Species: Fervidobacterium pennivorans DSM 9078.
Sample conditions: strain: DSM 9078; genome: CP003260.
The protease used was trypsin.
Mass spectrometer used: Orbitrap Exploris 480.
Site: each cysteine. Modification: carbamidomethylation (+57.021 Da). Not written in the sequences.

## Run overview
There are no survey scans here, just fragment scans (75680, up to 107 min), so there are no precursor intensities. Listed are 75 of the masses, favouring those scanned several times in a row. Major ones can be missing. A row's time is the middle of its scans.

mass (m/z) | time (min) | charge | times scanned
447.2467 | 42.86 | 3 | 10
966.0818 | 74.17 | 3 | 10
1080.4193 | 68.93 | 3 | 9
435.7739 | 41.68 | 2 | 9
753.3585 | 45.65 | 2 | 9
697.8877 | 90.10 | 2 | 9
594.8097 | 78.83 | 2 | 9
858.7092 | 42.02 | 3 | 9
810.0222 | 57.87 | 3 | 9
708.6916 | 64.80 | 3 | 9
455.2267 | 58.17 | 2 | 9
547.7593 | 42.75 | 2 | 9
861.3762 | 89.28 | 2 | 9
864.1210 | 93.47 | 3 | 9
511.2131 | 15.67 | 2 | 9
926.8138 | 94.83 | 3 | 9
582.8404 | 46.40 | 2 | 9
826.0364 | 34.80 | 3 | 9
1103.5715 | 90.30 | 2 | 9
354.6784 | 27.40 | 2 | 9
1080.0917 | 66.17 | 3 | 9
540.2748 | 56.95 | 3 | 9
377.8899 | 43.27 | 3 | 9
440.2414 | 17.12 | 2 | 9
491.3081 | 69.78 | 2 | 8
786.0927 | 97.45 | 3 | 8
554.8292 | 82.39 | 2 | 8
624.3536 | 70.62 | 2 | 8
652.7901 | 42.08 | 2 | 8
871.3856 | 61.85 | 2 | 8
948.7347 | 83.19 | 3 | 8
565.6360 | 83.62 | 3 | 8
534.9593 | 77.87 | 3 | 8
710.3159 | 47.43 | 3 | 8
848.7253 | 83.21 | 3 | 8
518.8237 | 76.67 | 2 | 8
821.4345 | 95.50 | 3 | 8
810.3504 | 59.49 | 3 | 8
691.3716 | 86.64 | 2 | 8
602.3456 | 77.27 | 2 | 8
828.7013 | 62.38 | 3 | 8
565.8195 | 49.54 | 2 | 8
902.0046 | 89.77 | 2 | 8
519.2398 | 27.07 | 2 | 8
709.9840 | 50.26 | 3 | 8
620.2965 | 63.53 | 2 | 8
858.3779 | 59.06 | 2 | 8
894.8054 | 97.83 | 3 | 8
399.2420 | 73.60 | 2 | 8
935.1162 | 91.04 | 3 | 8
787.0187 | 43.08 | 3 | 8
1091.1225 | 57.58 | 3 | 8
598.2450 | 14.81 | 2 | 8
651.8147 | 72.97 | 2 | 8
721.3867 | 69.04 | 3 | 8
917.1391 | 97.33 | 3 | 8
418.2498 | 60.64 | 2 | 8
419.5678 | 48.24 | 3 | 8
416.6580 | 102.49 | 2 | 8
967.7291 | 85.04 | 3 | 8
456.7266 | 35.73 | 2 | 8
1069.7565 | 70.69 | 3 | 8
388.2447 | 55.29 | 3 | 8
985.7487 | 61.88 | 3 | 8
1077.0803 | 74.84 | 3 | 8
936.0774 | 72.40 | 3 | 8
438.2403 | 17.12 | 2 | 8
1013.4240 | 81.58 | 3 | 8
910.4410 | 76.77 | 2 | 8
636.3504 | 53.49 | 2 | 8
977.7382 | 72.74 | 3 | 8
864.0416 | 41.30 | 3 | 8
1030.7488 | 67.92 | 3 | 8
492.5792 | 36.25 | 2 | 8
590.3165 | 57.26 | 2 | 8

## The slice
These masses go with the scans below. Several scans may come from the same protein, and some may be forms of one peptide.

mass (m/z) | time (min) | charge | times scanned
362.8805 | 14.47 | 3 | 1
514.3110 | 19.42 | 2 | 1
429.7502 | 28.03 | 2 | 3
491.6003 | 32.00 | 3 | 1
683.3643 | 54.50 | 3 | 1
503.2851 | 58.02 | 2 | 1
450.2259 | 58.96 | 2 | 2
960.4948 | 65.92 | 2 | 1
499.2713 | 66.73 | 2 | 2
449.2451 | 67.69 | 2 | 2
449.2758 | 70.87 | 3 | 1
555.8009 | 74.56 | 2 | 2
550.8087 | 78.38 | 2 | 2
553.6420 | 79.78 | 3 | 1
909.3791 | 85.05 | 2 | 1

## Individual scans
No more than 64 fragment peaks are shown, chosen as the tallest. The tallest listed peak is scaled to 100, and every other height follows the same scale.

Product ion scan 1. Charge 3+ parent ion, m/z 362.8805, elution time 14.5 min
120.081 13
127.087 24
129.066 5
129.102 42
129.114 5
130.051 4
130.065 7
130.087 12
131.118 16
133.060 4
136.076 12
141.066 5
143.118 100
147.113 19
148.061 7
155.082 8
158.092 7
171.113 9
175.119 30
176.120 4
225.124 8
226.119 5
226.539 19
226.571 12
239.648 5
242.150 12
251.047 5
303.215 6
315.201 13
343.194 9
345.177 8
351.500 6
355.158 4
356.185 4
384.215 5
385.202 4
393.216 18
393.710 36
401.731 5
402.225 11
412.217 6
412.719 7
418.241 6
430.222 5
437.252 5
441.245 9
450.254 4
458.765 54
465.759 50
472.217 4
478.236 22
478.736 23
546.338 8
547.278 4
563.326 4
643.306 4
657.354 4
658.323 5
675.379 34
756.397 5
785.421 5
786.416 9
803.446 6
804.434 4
Call: GLLQEKDRK (prob. 99%)
Explained peaks:
120.081 13 ?
127.087 24 ?
129.066 5 ?
129.102 42 y1-18
129.114 5 imm R
130.051 4 ?
130.065 7 ?
130.087 12 y1-17
131.118 16 ?
133.060 4 ?
136.076 12 ?
141.066 5 ?
143.118 100 a2
147.113 19 y1
148.061 7 ?
155.082 8 ?
158.092 7 ?
171.113 9 b2
175.119 30 ?
176.120 4 ?
225.124 8 ?
226.119 5 ?
226.539 19 ?
226.571 12 ?
239.648 5 ?
242.150 12 LQ internal
251.047 5 ?
303.215 6 y2
315.201 13 ?
343.194 9 ?
345.177 8 ?
351.500 6 ?
355.158 4 ?
356.185 4 ?
384.215 5 ?
385.202 4 ?
393.216 18 y6-18^2
393.710 36 y6-17^2
401.731 5 ?
402.225 11 y6^2
412.217 6 ?
412.719 7 ?
418.241 6 y3
430.222 5 ?
437.252 5 ?
441.245 9 ?
450.254 4 y7-17^2
458.765 54 y7^2
465.759 50 ?
472.217 4 ?
478.236 22 ?
478.736 23 ?
546.338 8 y4
547.278 4 ?
563.326 4 ?
643.306 4 ?
657.354 4 ?
658.323 5 ?
675.379 34 y5
756.397 5 ?
785.421 5 y6-18
786.416 9 y6-17
803.446 6 y6
804.434 4 ?

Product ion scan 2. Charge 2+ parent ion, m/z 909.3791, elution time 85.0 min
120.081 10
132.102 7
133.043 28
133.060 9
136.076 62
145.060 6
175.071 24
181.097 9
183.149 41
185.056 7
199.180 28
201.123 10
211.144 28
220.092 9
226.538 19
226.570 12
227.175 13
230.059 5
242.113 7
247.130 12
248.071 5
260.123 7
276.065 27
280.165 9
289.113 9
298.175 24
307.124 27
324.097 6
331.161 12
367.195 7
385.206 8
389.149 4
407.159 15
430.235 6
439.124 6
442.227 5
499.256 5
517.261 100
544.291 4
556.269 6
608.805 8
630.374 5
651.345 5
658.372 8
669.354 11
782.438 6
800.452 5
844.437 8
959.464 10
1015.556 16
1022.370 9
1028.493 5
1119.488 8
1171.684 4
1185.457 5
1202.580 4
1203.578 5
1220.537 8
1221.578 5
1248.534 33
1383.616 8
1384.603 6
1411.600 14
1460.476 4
Call: LIFFHGEDCEYCDL (prob. 99%)
Explained peaks:
120.081 10 imm F
132.102 7 y1
133.043 28 imm C(cam)
133.060 9 ?
136.076 62 imm Y
145.060 6 ?
175.071 24 ?
181.097 9 ?
183.149 41 ?
185.056 7 ?
199.180 28 a2
201.123 10 ?
211.144 28 ?
220.092 9 ?
226.538 19 ?
226.570 12 ?
227.175 13 b2
230.059 5 ?
242.113 7 ?
247.130 12 y2
248.071 5 ?
260.123 7 ?
276.065 27 ?
280.165 9 ?
289.113 9 ?
298.175 24 ?
307.124 27 ?
324.097 6 ?
331.161 12 ?
367.195 7 ?
385.206 8 ?
389.149 4 y3-18
407.159 15 y3
430.235 6 ?
439.124 6 ?
442.227 5 ?
499.256 5 ?
517.261 100 ?
544.291 4 ?
556.269 6 ?
608.805 8 ?
630.374 5 a5
651.345 5 ?
658.372 8 b5
669.354 11 ?
782.438 6 ?
800.452 5 ?
844.437 8 b7
959.464 10 b8
1015.556 16 ?
1022.370 9 ?
1028.493 5 ?
1119.488 8 b9
1171.684 4 ?
1185.457 5 ?
1202.580 4 ?
1203.578 5 ?
1220.537 8 a10
1221.578 5 ?
1248.534 33 b10
1383.616 8 ?
1384.603 6 ?
1411.600 14 b11
1460.476 4 ?

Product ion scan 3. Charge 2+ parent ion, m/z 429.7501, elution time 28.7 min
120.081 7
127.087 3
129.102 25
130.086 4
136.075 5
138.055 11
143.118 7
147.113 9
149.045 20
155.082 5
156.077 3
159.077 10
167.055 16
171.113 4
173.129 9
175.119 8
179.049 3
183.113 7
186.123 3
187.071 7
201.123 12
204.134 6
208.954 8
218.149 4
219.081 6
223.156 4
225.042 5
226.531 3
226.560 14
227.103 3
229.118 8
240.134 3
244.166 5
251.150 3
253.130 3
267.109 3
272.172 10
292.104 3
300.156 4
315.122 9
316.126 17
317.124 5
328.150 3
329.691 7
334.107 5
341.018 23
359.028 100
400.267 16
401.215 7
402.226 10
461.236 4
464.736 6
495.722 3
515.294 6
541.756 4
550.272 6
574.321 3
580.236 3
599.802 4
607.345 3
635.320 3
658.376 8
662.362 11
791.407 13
Call: no reliable match

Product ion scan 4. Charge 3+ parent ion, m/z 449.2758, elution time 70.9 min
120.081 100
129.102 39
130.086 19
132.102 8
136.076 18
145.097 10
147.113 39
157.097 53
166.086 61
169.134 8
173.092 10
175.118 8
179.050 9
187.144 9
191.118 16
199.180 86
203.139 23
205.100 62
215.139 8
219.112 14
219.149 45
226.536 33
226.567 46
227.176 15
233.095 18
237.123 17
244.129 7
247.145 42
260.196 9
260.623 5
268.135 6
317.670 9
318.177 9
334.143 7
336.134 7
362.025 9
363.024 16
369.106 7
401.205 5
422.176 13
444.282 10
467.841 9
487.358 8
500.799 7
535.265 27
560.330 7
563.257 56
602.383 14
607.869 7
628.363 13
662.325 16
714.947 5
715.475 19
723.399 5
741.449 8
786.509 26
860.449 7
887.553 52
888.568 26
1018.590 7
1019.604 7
Call: LLTMTALDKVIK (prob. 99%)
Explained peaks:
120.081 100 ?
129.102 39 y1-18
130.086 19 y1-17
132.102 8 ?
136.076 18 ?
145.097 10 ?
147.113 39 y1
157.097 53 ?
166.086 61 ?
169.134 8 ?
173.092 10 ?
175.118 8 ?
179.050 9 ?
187.144 9 ?
191.118 16 ?
199.180 86 a2
203.139 23 ?
205.100 62 ?
215.139 8 ?
219.112 14 ?
219.149 45 ?
226.536 33 ?
226.567 46 ?
227.176 15 b2
233.095 18 ?
237.123 17 ?
244.129 7 ?
247.145 42 ?
260.196 9 y2
260.623 5 ?
268.135 6 ?
317.670 9 ?
318.177 9 ?
334.143 7 TMT internal
336.134 7 ?
362.025 9 ?
363.024 16 ?
369.106 7 ?
401.205 5 TALD internal
422.176 13 ?
444.282 10 y8^2
467.841 9 ?
487.358 8 y4
500.799 7 y9-18^2
535.265 27 ?
560.330 7 y10^2
563.257 56 ?
602.383 14 y5
607.869 7 y11-18^2
628.363 13 ?
662.325 16 ?
714.947 5 ?
715.475 19 y6
723.399 5 ?
741.449 8 ?
786.509 26 y7
860.449 7 ?
887.553 52 y8
888.568 26 ?
1018.590 7 y9
1019.604 7 ?

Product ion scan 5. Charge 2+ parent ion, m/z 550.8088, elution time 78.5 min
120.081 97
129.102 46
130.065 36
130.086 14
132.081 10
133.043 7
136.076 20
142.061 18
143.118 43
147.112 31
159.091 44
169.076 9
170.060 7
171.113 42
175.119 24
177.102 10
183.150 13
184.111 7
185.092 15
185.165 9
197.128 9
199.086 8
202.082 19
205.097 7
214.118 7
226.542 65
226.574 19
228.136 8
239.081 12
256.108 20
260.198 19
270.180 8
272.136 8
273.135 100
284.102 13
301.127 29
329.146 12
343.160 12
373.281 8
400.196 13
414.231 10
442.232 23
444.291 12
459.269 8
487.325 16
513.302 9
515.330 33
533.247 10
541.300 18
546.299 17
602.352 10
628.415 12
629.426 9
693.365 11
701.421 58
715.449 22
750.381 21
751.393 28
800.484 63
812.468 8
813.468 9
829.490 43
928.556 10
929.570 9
Call: NWVVDNLIK (prob. 99%)
Explained peaks:
120.081 97 ?
129.102 46 y1-18
130.065 36 ?
130.086 14 y1-17
132.081 10 ?
133.043 7 ?
136.076 20 ?
142.061 18 ?
143.118 43 ?
147.112 31 y1
159.091 44 imm W
169.076 9 ?
170.060 7 ?
171.113 42 ?
175.119 24 ?
177.102 10 ?
183.150 13 ?
184.111 7 ?
185.092 15 ?
185.165 9 ?
197.128 9 ?
199.086 8 ?
202.082 19 ?
205.097 7 ?
214.118 7 ?
226.542 65 ?
226.574 19 ?
228.136 8 ?
239.081 12 ?
256.108 20 ?
260.198 19 y2
270.180 8 ?
272.136 8 ?
273.135 100 a2
284.102 13 b2-17
301.127 29 b2
329.146 12 VDN internal
343.160 12 DNL internal
373.281 8 y3
400.196 13 b3
414.231 10 ?
442.232 23 VDNL internal
444.291 12 ?
459.269 8 ?
487.325 16 y4
513.302 9 ?
515.330 33 ?
533.247 10 ?
541.300 18 ?
546.299 17 ?
602.352 10 y5
628.415 12 ?
629.426 9 ?
693.365 11 ?
701.421 58 y6
715.449 22 ?
750.381 21 ?
751.393 28 ?
800.484 63 y7
812.468 8 ?
813.468 9 ?
829.490 43 ?
928.556 10 ?
929.570 9 ?
Further peaks fit a co-eluting peptide: GLVNSLAGVLR/2 at m/z 549.83, with b2 171.113, y1 175.119, b3 270.180, y4 444.291, y5 515.330, y6 628.415, y7 715.449, y8 829.490, y9 928.556

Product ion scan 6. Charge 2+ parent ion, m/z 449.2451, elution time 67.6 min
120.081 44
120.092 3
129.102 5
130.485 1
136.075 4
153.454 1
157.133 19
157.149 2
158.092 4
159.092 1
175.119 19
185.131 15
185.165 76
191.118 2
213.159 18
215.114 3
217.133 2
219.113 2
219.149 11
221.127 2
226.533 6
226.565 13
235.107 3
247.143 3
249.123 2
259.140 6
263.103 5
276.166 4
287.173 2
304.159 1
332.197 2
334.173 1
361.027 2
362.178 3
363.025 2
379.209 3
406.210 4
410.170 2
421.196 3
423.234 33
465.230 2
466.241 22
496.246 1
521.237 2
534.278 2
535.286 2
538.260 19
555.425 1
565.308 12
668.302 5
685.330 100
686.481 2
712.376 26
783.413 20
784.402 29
Call: IVFDFTR (prob. 99%)
Explained peaks:
120.081 44 imm F
120.092 3 ?
129.102 5 ?
130.485 1 ?
136.075 4 ?
153.454 1 ?
157.133 19 ?
157.149 2 ?
158.092 4 y1-17
159.092 1 ?
175.119 19 y1
185.131 15 ?
185.165 76 a2
191.118 2 ?
213.159 18 b2
215.114 3 ?
217.133 2 ?
219.113 2 ?
219.149 11 VF-28 internal
221.127 2 FT-28 internal
226.533 6 ?
226.565 13 ?
235.107 3 FD-28 internal
247.143 3 VF internal
249.123 2 FT internal
259.140 6 y2-17
263.103 5 FD internal
276.166 4 y2
287.173 2 ?
304.159 1 ?
332.197 2 ?
334.173 1 ?
361.027 2 ?
362.178 3 ?
363.025 2 ?
379.209 3 ?
406.210 4 y3-17
410.170 2 FDF internal
421.196 3 ?
423.234 33 y3
465.230 2 ?
466.241 22 ?
496.246 1 ?
521.237 2 y4-17
534.278 2 ?
535.286 2 ?
538.260 19 y4
555.425 1 ?
565.308 12 ?
668.302 5 y5-17
685.330 100 y5
686.481 2 ?
712.376 26 ?
783.413 20 ?
784.402 29 y6

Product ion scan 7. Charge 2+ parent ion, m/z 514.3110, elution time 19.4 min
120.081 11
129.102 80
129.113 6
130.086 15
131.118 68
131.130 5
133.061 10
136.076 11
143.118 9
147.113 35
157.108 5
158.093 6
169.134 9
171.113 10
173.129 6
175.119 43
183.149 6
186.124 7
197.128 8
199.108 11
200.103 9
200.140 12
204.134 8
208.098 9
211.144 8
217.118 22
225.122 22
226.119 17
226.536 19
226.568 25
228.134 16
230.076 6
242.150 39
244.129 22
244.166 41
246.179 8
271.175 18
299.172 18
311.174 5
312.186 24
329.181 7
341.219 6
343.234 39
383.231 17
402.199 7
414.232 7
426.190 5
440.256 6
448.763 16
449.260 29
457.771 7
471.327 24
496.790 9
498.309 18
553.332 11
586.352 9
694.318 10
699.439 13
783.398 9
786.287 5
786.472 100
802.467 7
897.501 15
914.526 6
Call: LQSLDKPVK (prob. 99%)
Explained peaks:
120.081 11 ?
129.102 80 y1-18
129.113 6 ?
130.086 15 y1-17
131.118 68 ?
131.130 5 ?
133.061 10 ?
136.076 11 ?
143.118 9 ?
147.113 35 y1
157.108 5 ?
158.093 6 ?
169.134 9 ?
171.113 10 ?
173.129 6 ?
175.119 43 ?
183.149 6 ?
186.124 7 ?
197.128 8 ?
199.108 11 ?
200.103 9 ?
200.140 12 ?
204.134 8 ?
208.098 9 ?
211.144 8 ?
217.118 22 ?
225.122 22 b2-17
226.119 17 ?
226.536 19 ?
226.568 25 ?
228.134 16 ?
230.076 6 ?
242.150 39 b2
244.129 22 ?
244.166 41 ?
246.179 8 y2
271.175 18 ?
299.172 18 ?
311.174 5 b3-18
312.186 24 ?
329.181 7 b3
341.219 6 y6-18^2
343.234 39 y3
383.231 17 ?
402.199 7 ?
414.232 7 ?
426.190 5 ?
440.256 6 ?
448.763 16 y8-18^2
449.260 29 y8-17^2
457.771 7 y8^2
471.327 24 y4
496.790 9 ?
498.309 18 ?
553.332 11 ?
586.352 9 y5
694.318 10 ?
699.439 13 y6
783.398 9 ?
786.287 5 ?
786.472 100 y7
802.467 7 ?
897.501 15 y8-17
914.526 6 y8

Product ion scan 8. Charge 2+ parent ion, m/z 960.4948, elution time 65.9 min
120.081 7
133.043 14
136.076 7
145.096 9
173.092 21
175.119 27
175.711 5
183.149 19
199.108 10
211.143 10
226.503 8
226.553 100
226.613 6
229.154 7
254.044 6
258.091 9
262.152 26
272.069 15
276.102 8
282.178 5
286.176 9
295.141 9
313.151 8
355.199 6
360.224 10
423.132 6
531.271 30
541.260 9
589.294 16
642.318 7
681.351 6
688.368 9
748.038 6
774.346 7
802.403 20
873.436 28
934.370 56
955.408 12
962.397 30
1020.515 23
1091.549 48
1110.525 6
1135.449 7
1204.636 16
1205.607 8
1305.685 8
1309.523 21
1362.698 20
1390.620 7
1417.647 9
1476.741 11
Call: TALSANGTIAFANVNDNVK (prob. 99%)
Explained peaks:
120.081 7 imm F
133.043 14 ?
136.076 7 ?
145.096 9 a2
173.092 21 b2
175.119 27 ?
175.711 5 ?
183.149 19 ?
199.108 10 ?
211.143 10 ?
226.503 8 ?
226.553 100 ?
226.613 6 ?
229.154 7 y2-17
254.044 6 ?
258.091 9 ?
262.152 26 ?
272.069 15 ?
276.102 8 ?
282.178 5 ?
286.176 9 b3
295.141 9 ?
313.151 8 ?
355.199 6 b4-18
360.224 10 y3
423.132 6 ?
531.271 30 ?
541.260 9 b6-17
589.294 16 y5
642.318 7 ?
681.351 6 ?
688.368 9 y6
748.038 6 ?
774.346 7 ?
802.403 20 y7
873.436 28 y8
934.370 56 ?
955.408 12 ?
962.397 30 ?
1020.515 23 y9
1091.549 48 y10
1110.525 6 ?
1135.449 7 ?
1204.636 16 y11
1205.607 8 ?
1305.685 8 y12
1309.523 21 ?
1362.698 20 y13
1390.620 7 ?
1417.647 9 ?
1476.741 11 y14

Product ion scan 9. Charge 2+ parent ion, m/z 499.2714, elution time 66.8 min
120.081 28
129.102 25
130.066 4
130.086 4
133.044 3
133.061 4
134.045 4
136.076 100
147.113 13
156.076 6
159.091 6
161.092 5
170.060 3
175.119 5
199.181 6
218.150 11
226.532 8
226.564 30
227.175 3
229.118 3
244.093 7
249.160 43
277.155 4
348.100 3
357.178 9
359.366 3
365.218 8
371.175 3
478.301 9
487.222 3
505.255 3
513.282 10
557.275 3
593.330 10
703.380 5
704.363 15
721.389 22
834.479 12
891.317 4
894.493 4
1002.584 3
Call: YLQDLFAK (prob. 99%)
Explained peaks:
120.081 28 imm F
129.102 25 y1-18
130.066 4 ?
130.086 4 y1-17
133.044 3 ?
133.061 4 ?
134.045 4 ?
136.076 100 imm Y
147.113 13 y1
156.076 6 ?
159.091 6 ?
161.092 5 ?
170.060 3 ?
175.119 5 ?
199.181 6 ?
218.150 11 y2
226.532 8 ?
226.564 30 ?
227.175 3 ?
229.118 3 DL internal
244.093 7 QD internal
249.160 43 a2
277.155 4 b2
348.100 3 ?
357.178 9 LQD internal
359.366 3 ?
365.218 8 y3
371.175 3 ?
478.301 9 y4
487.222 3 ?
505.255 3 ?
513.282 10 ?
557.275 3 ?
593.330 10 y5
703.380 5 y6-18
704.363 15 y6-17
721.389 22 y6
834.479 12 y7
891.317 4 ?
894.493 4 ?
1002.584 3 ?

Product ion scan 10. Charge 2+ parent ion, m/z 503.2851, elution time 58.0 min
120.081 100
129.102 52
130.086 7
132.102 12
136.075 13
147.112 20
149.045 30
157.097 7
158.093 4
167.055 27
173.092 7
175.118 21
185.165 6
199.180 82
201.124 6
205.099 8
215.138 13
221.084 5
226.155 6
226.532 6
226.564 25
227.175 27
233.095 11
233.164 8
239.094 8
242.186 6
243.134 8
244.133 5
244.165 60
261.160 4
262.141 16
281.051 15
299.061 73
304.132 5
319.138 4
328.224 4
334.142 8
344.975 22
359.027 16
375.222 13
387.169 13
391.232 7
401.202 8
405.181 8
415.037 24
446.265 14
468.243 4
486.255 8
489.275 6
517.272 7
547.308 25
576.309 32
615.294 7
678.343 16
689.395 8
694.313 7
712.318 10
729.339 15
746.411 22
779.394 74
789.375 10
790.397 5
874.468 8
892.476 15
Relative to scan 4, the neutral mass is about 340.25 Da lighter. The peaks in common include that scan's b2 and y1. Shifted by that mass: scan 4's y5 to 262.141 (y2 here), y6 to 375.222 (y3 here), y7 to 446.265 (y4 here), y8 to 547.308 (y5 here), y9 to 678.343 (y6 here).
Call: LLTMTALDK (prob. 99%)
Explained peaks:
120.081 100 ?
129.102 52 y1-18
130.086 7 y1-17
132.102 12 ?
136.075 13 ?
147.112 20 y1
149.045 30 ?
157.097 7 ?
158.093 4 ?
167.055 27 ?
173.092 7 ?
175.118 21 ?
185.165 6 ?
199.180 82 a2
201.124 6 ?
205.099 8 ?
215.138 13 ?
221.084 5 ?
226.155 6 ?
226.532 6 ?
226.564 25 ?
227.175 27 b2
233.095 11 ?
233.164 8 ?
239.094 8 ?
242.186 6 ?
243.134 8 ?
244.133 5 y2-18
244.165 60 ?
261.160 4 ?
262.141 16 y2
281.051 15 ?
299.061 73 ?
304.132 5 MTA internal
319.138 4 ?
328.224 4 b3
334.142 8 TMT internal
344.975 22 ?
359.027 16 ?
375.222 13 y3
387.169 13 ?
391.232 7 ?
401.202 8 TALD internal
405.181 8 TMTA internal
415.037 24 ?
446.265 14 y4
468.243 4 ?
486.255 8 ?
489.275 6 ?
517.272 7 ?
547.308 25 y5
576.309 32 ?
615.294 7 ?
678.343 16 y6
689.395 8 ?
694.313 7 ?
712.318 10 ?
729.339 15 ?
746.411 22 ?
779.394 74 y7
789.375 10 ?
790.397 5 ?
874.468 8 y8-18
892.476 15 y8

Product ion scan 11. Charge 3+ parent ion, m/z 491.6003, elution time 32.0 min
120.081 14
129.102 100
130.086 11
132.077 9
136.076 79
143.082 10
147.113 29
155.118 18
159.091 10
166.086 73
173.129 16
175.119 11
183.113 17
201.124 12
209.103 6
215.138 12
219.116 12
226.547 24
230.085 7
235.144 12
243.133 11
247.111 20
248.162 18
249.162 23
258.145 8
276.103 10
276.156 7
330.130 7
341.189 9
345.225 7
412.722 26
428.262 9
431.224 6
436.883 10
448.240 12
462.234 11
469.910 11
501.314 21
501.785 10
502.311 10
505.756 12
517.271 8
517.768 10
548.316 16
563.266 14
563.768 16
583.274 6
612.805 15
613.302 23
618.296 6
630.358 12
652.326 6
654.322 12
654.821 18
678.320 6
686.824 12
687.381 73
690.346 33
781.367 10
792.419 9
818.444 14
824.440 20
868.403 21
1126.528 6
Call: VYDPGGINTGVKPR (prob. 40%)
Explained peaks:
120.081 14 ?
129.102 100 ?
130.086 11 ?
132.077 9 ?
136.076 79 imm Y
143.082 10 ?
147.113 29 ?
155.118 18 ?
159.091 10 ?
166.086 73 ?
173.129 16 ?
175.119 11 y1
183.113 17 ?
201.124 12 ?
209.103 6 ?
215.138 12 ?
219.116 12 ?
226.547 24 ?
230.085 7 ?
235.144 12 a2
243.133 11 ?
247.111 20 ?
248.162 18 ?
249.162 23 ?
258.145 8 ?
276.103 10 ?
276.156 7 ?
330.130 7 ?
341.189 9 ?
345.225 7 ?
412.722 26 ?
428.262 9 ?
431.224 6 ?
436.883 10 ?
448.240 12 ?
462.234 11 ?
469.910 11 ?
501.314 21 ?
501.785 10 ?
502.311 10 ?
505.756 12 ?
517.271 8 ?
517.768 10 ?
548.316 16 y11^2
563.266 14 ?
563.768 16 ?
583.274 6 ?
612.805 15 ?
613.302 23 ?
618.296 6 ?
630.358 12 ?
652.326 6 ?
654.322 12 ?
654.821 18 ?
678.320 6 ?
686.824 12 ?
687.381 73 ?
690.346 33 ?
781.367 10 ?
792.419 9 ?
818.444 14 ?
824.440 20 ?
868.403 21 ?
1126.528 6 ?

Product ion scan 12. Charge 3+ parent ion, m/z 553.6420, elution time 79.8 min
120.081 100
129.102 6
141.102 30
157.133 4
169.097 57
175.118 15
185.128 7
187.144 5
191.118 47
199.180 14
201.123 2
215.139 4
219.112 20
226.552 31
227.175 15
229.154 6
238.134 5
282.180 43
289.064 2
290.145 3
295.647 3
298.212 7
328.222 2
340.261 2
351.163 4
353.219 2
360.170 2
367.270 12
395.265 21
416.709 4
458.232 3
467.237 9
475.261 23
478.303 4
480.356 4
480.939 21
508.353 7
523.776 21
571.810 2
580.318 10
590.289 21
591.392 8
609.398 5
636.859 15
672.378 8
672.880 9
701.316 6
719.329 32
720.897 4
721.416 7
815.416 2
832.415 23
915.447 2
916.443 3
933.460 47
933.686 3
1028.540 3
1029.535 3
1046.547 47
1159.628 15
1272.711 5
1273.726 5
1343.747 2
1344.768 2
Call: FAPALILTLEDGKDR (prob. 99%)
Explained peaks:
120.081 100 imm F
129.102 6 ?
141.102 30 AP-28 internal
157.133 4 AL-28 internal
169.097 57 AP internal
175.118 15 y1
185.128 7 AL internal
187.144 5 LT-28 internal
191.118 47 a2
199.180 14 LI-28 internal
201.123 2 ?
215.139 4 LT internal
219.112 20 b2
226.552 31 ?
227.175 15 LI internal
229.154 6 ?
238.134 5 y4^2
282.180 43 PAL internal
289.064 2 ?
290.145 3 y2
295.647 3 y5^2
298.212 7 ALI internal
328.222 2 ILT internal
340.261 2 LIL internal
351.163 4 y6-18^2
353.219 2 APAL internal
360.170 2 y6^2
367.270 12 ?
395.265 21 PALI internal
416.709 4 y7^2
458.232 3 y4-17
467.237 9 y8^2
475.261 23 y4
478.303 4 ?
480.356 4 ?
480.939 21 y13^3
508.353 7 ?
523.776 21 y9^2
571.810 2 y10-17^2
580.318 10 y10^2
590.289 21 y5
591.392 8 ?
609.398 5 PALILT internal
636.859 15 y11^2
672.378 8 y12^2
672.880 9 y12^2 13C
701.316 6 y6-18
719.329 32 y6
720.897 4 ?
721.416 7 ?
815.416 2 ?
832.415 23 y7
915.447 2 y8-18
916.443 3 ?
933.460 47 y8
933.686 3 ?
1028.540 3 y9-18
1029.535 3 y9-18 13C
1046.547 47 y9
1159.628 15 y10
1272.711 5 y11
1273.726 5 ?
1343.747 2 y12
1344.768 2 ?

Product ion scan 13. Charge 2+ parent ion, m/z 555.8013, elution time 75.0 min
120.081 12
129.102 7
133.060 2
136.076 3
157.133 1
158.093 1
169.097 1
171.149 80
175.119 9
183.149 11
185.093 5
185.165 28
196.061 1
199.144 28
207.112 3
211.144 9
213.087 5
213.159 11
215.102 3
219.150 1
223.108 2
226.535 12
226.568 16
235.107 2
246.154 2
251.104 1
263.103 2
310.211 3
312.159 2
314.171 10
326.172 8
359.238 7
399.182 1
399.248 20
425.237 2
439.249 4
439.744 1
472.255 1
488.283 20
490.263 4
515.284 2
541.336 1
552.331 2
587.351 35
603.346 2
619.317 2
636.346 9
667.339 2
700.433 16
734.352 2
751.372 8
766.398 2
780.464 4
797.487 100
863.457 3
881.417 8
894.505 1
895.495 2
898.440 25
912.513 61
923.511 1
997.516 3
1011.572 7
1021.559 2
Against scan 6, this peptide measures about 213.11 Da heavier. Shared peaks include that scan's b2. Moved by the same mass: that scan's y3 to 636.346 (y5 here), y4 to 751.372 (y6 here), y5 to 898.440 (y7 here), y6 to 997.516 (y8 here).
Call: IVFDFTRVN (prob. 90%)
Explained peaks:
120.081 12 imm F
129.102 7 ?
133.060 2 y1
136.076 3 ?
157.133 1 ?
158.093 1 ?
169.097 1 ?
171.149 80 ?
175.119 9 ?
183.149 11 ?
185.093 5 ?
185.165 28 a2
196.061 1 ?
199.144 28 ?
207.112 3 ?
211.144 9 ?
213.087 5 ?
213.159 11 b2
215.102 3 y2-17
219.150 1 ?
223.108 2 ?
226.535 12 ?
226.568 16 ?
235.107 2 ?
246.154 2 ?
251.104 1 ?
263.103 2 ?
310.211 3 ?
312.159 2 ?
314.171 10 ?
326.172 8 ?
359.238 7 ?
399.182 1 ?
399.248 20 ?
425.237 2 ?
439.249 4 ?
439.744 1 ?
472.255 1 y4-17
488.283 20 ?
490.263 4 ?
515.284 2 ?
541.336 1 ?
552.331 2 ?
587.351 35 ?
603.346 2 ?
619.317 2 y5-17
636.346 9 y5
667.339 2 ?
700.433 16 ?
734.352 2 y6-17
751.372 8 y6
766.398 2 ?
780.464 4 ?
797.487 100 ?
863.457 3 ?
881.417 8 y7-17
894.505 1 ?
895.495 2 ?
898.440 25 y7
912.513 61 ?
923.511 1 ?
997.516 3 y8
1011.572 7 ?
1021.559 2 ?

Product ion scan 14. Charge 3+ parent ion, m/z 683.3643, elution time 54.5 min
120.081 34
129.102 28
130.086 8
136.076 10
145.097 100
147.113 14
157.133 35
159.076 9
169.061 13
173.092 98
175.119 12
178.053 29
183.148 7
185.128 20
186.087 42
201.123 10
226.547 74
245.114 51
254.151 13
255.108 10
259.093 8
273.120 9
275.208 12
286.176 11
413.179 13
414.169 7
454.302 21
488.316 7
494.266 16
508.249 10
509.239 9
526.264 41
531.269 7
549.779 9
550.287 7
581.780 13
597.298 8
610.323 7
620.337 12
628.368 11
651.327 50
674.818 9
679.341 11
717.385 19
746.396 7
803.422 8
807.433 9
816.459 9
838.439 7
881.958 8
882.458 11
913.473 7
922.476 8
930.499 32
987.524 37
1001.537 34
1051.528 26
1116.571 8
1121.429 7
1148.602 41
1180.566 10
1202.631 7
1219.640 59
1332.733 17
Against scan 8, this peptide measures about 128.10 Da heavier. Shared peaks include that scan's b2 and b3. Moved by the same mass: that scan's y3 to 488.316 (y4 here), y5 to 717.385 (y6 here), y6 to 816.459 (y7 here), y7 to 930.499 (y8 here), y8 to 1001.537 (y9 here).
Call: TALSANGTIAFANVNDNVKK (prob. 99%)
Explained peaks:
120.081 34 imm F
129.102 28 y1-18
130.086 8 y1-17
136.076 10 ?
145.097 100 a2
147.113 14 y1
157.133 35 AL-28 internal
159.076 9 SA internal
169.061 13 ?
173.092 98 b2
175.119 12 ?
178.053 29 ?
183.148 7 ?
185.128 20 AL internal
186.087 42 AN internal
201.123 10 LS internal
226.547 74 ?
245.114 51 ?
254.151 13 ?
255.108 10 SAN-18 internal
259.093 8 ?
273.120 9 SAN internal
275.208 12 y2
286.176 11 b3
413.179 13 ?
414.169 7 ?
454.302 21 ?
488.316 7 y4
494.266 16 ?
508.249 10 ?
509.239 9 ?
526.264 41 ?
531.269 7 ?
549.779 9 ?
550.287 7 ?
581.780 13 ?
597.298 8 b7-18
610.323 7 y11^2
620.337 12 ?
628.368 11 ?
651.327 50 ?
674.818 9 ?
679.341 11 ?
717.385 19 y6
746.396 7 ?
803.422 8 ?
807.433 9 ?
816.459 9 y7
838.439 7 y16^2
881.958 8 y17^2
882.458 11 b10-18
913.473 7 y8-17
922.476 8 ?
930.499 32 y8
987.524 37 ?
1001.537 34 y9
1051.528 26 ?
1116.571 8 ?
1121.429 7 ?
1148.602 41 y10
1180.566 10 ?
1202.631 7 ?
1219.640 59 y11
1332.733 17 y12

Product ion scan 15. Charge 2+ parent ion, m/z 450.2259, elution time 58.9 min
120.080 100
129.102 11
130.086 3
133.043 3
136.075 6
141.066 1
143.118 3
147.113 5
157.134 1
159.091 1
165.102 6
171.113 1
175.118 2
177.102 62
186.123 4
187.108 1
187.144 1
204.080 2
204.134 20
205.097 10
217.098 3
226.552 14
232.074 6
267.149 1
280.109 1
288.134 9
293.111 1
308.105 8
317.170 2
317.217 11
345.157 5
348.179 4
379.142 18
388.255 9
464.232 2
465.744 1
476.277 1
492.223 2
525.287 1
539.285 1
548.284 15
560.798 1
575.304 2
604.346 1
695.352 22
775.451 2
Call: GFFCAIGK (prob. 99%)
Explained peaks:
120.080 100 imm F
129.102 11 y1-18
130.086 3 y1-17
133.043 3 imm C(cam)
136.075 6 ?
141.066 1 ?
143.118 3 IG-28 internal
147.113 5 y1
157.134 1 ?
159.091 1 ?
165.102 6 ?
171.113 1 IG internal
175.118 2 ?
177.102 62 a2
186.123 4 y2-18
187.108 1 y2-17
187.144 1 ?
204.080 2 CA-28 internal
204.134 20 y2
205.097 10 b2
217.098 3 ?
226.552 14 ?
232.074 6 CA internal
267.149 1 ?
280.109 1 FC-28 internal
288.134 9 ?
293.111 1 ?
308.105 8 FC internal
317.170 2 ?
317.217 11 y3
345.157 5 CAI internal
348.179 4 y6^2
379.142 18 FCA internal
388.255 9 y4
464.232 2 ?
465.744 1 ?
476.277 1 ?
492.223 2 FCAI internal
525.287 1 ?
539.285 1 ?
548.284 15 y5
560.798 1 ?
575.304 2 ?
604.346 1 ?
695.352 22 y6
775.451 2 ?

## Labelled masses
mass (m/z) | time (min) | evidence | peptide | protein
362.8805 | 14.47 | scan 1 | GLLQEKDRK | Glutaredoxin-like domain protein (H9UCN6)
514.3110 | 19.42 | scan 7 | LQSLDKPVK | Glutaredoxin-like domain protein (H9UCN6)
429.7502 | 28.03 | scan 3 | unlabelled | -
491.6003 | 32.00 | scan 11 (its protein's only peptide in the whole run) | VYDPGGINTGVKPR (only a guess) | Uncharacterized protein (H9U9J3), if the peptide is right (rests on one peptide)
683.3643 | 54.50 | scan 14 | TALSANGTIAFANVNDNVKK | Anti-sigma factor antagonist (H9UC61)
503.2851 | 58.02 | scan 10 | LLTMTALDK | Anti-sigma factor antagonist (H9UC61)
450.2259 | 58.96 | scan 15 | GFFCAIGK | (2Fe-2S)-binding protein (H9UBU0)
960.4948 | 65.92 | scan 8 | TALSANGTIAFANVNDNVK | Anti-sigma factor antagonist (H9UC61)
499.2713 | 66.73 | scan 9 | YLQDLFAK | Glutaredoxin-like domain protein (H9UCN6)
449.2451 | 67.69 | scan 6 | IVFDFTR | Anti-sigma factor antagonist (H9UC61)
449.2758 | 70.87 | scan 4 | LLTMTALDKVIK | Anti-sigma factor antagonist (H9UC61)
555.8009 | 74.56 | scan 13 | IVFDFTRVN | Anti-sigma factor antagonist (H9UC61)
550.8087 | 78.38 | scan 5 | NWVVDNLIK | Anti-sigma factor antagonist (H9UC61)
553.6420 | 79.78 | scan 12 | FAPALILTLEDGKDR | Glutaredoxin-like domain protein (H9UCN6)
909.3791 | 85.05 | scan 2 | LIFFHGEDCEYCDL | Glutaredoxin-like domain protein (H9UCN6)

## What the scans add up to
- Scans 1, 2, 7, 9 and 12: 5 peptides of Glutaredoxin-like domain protein (Ferpe_1186, H9UCN6). These scans cover residues 2-18, 26-39, 73-87 and 126-134 of its 216 residues.
- Scans 4, 5, 6, 8, 10, 13 and 14: 7 peptides of Anti-sigma factor antagonist (Ferpe_0995, H9UC61). These scans cover residues 29-37, 43-51 and 67-98 of its 111 residues.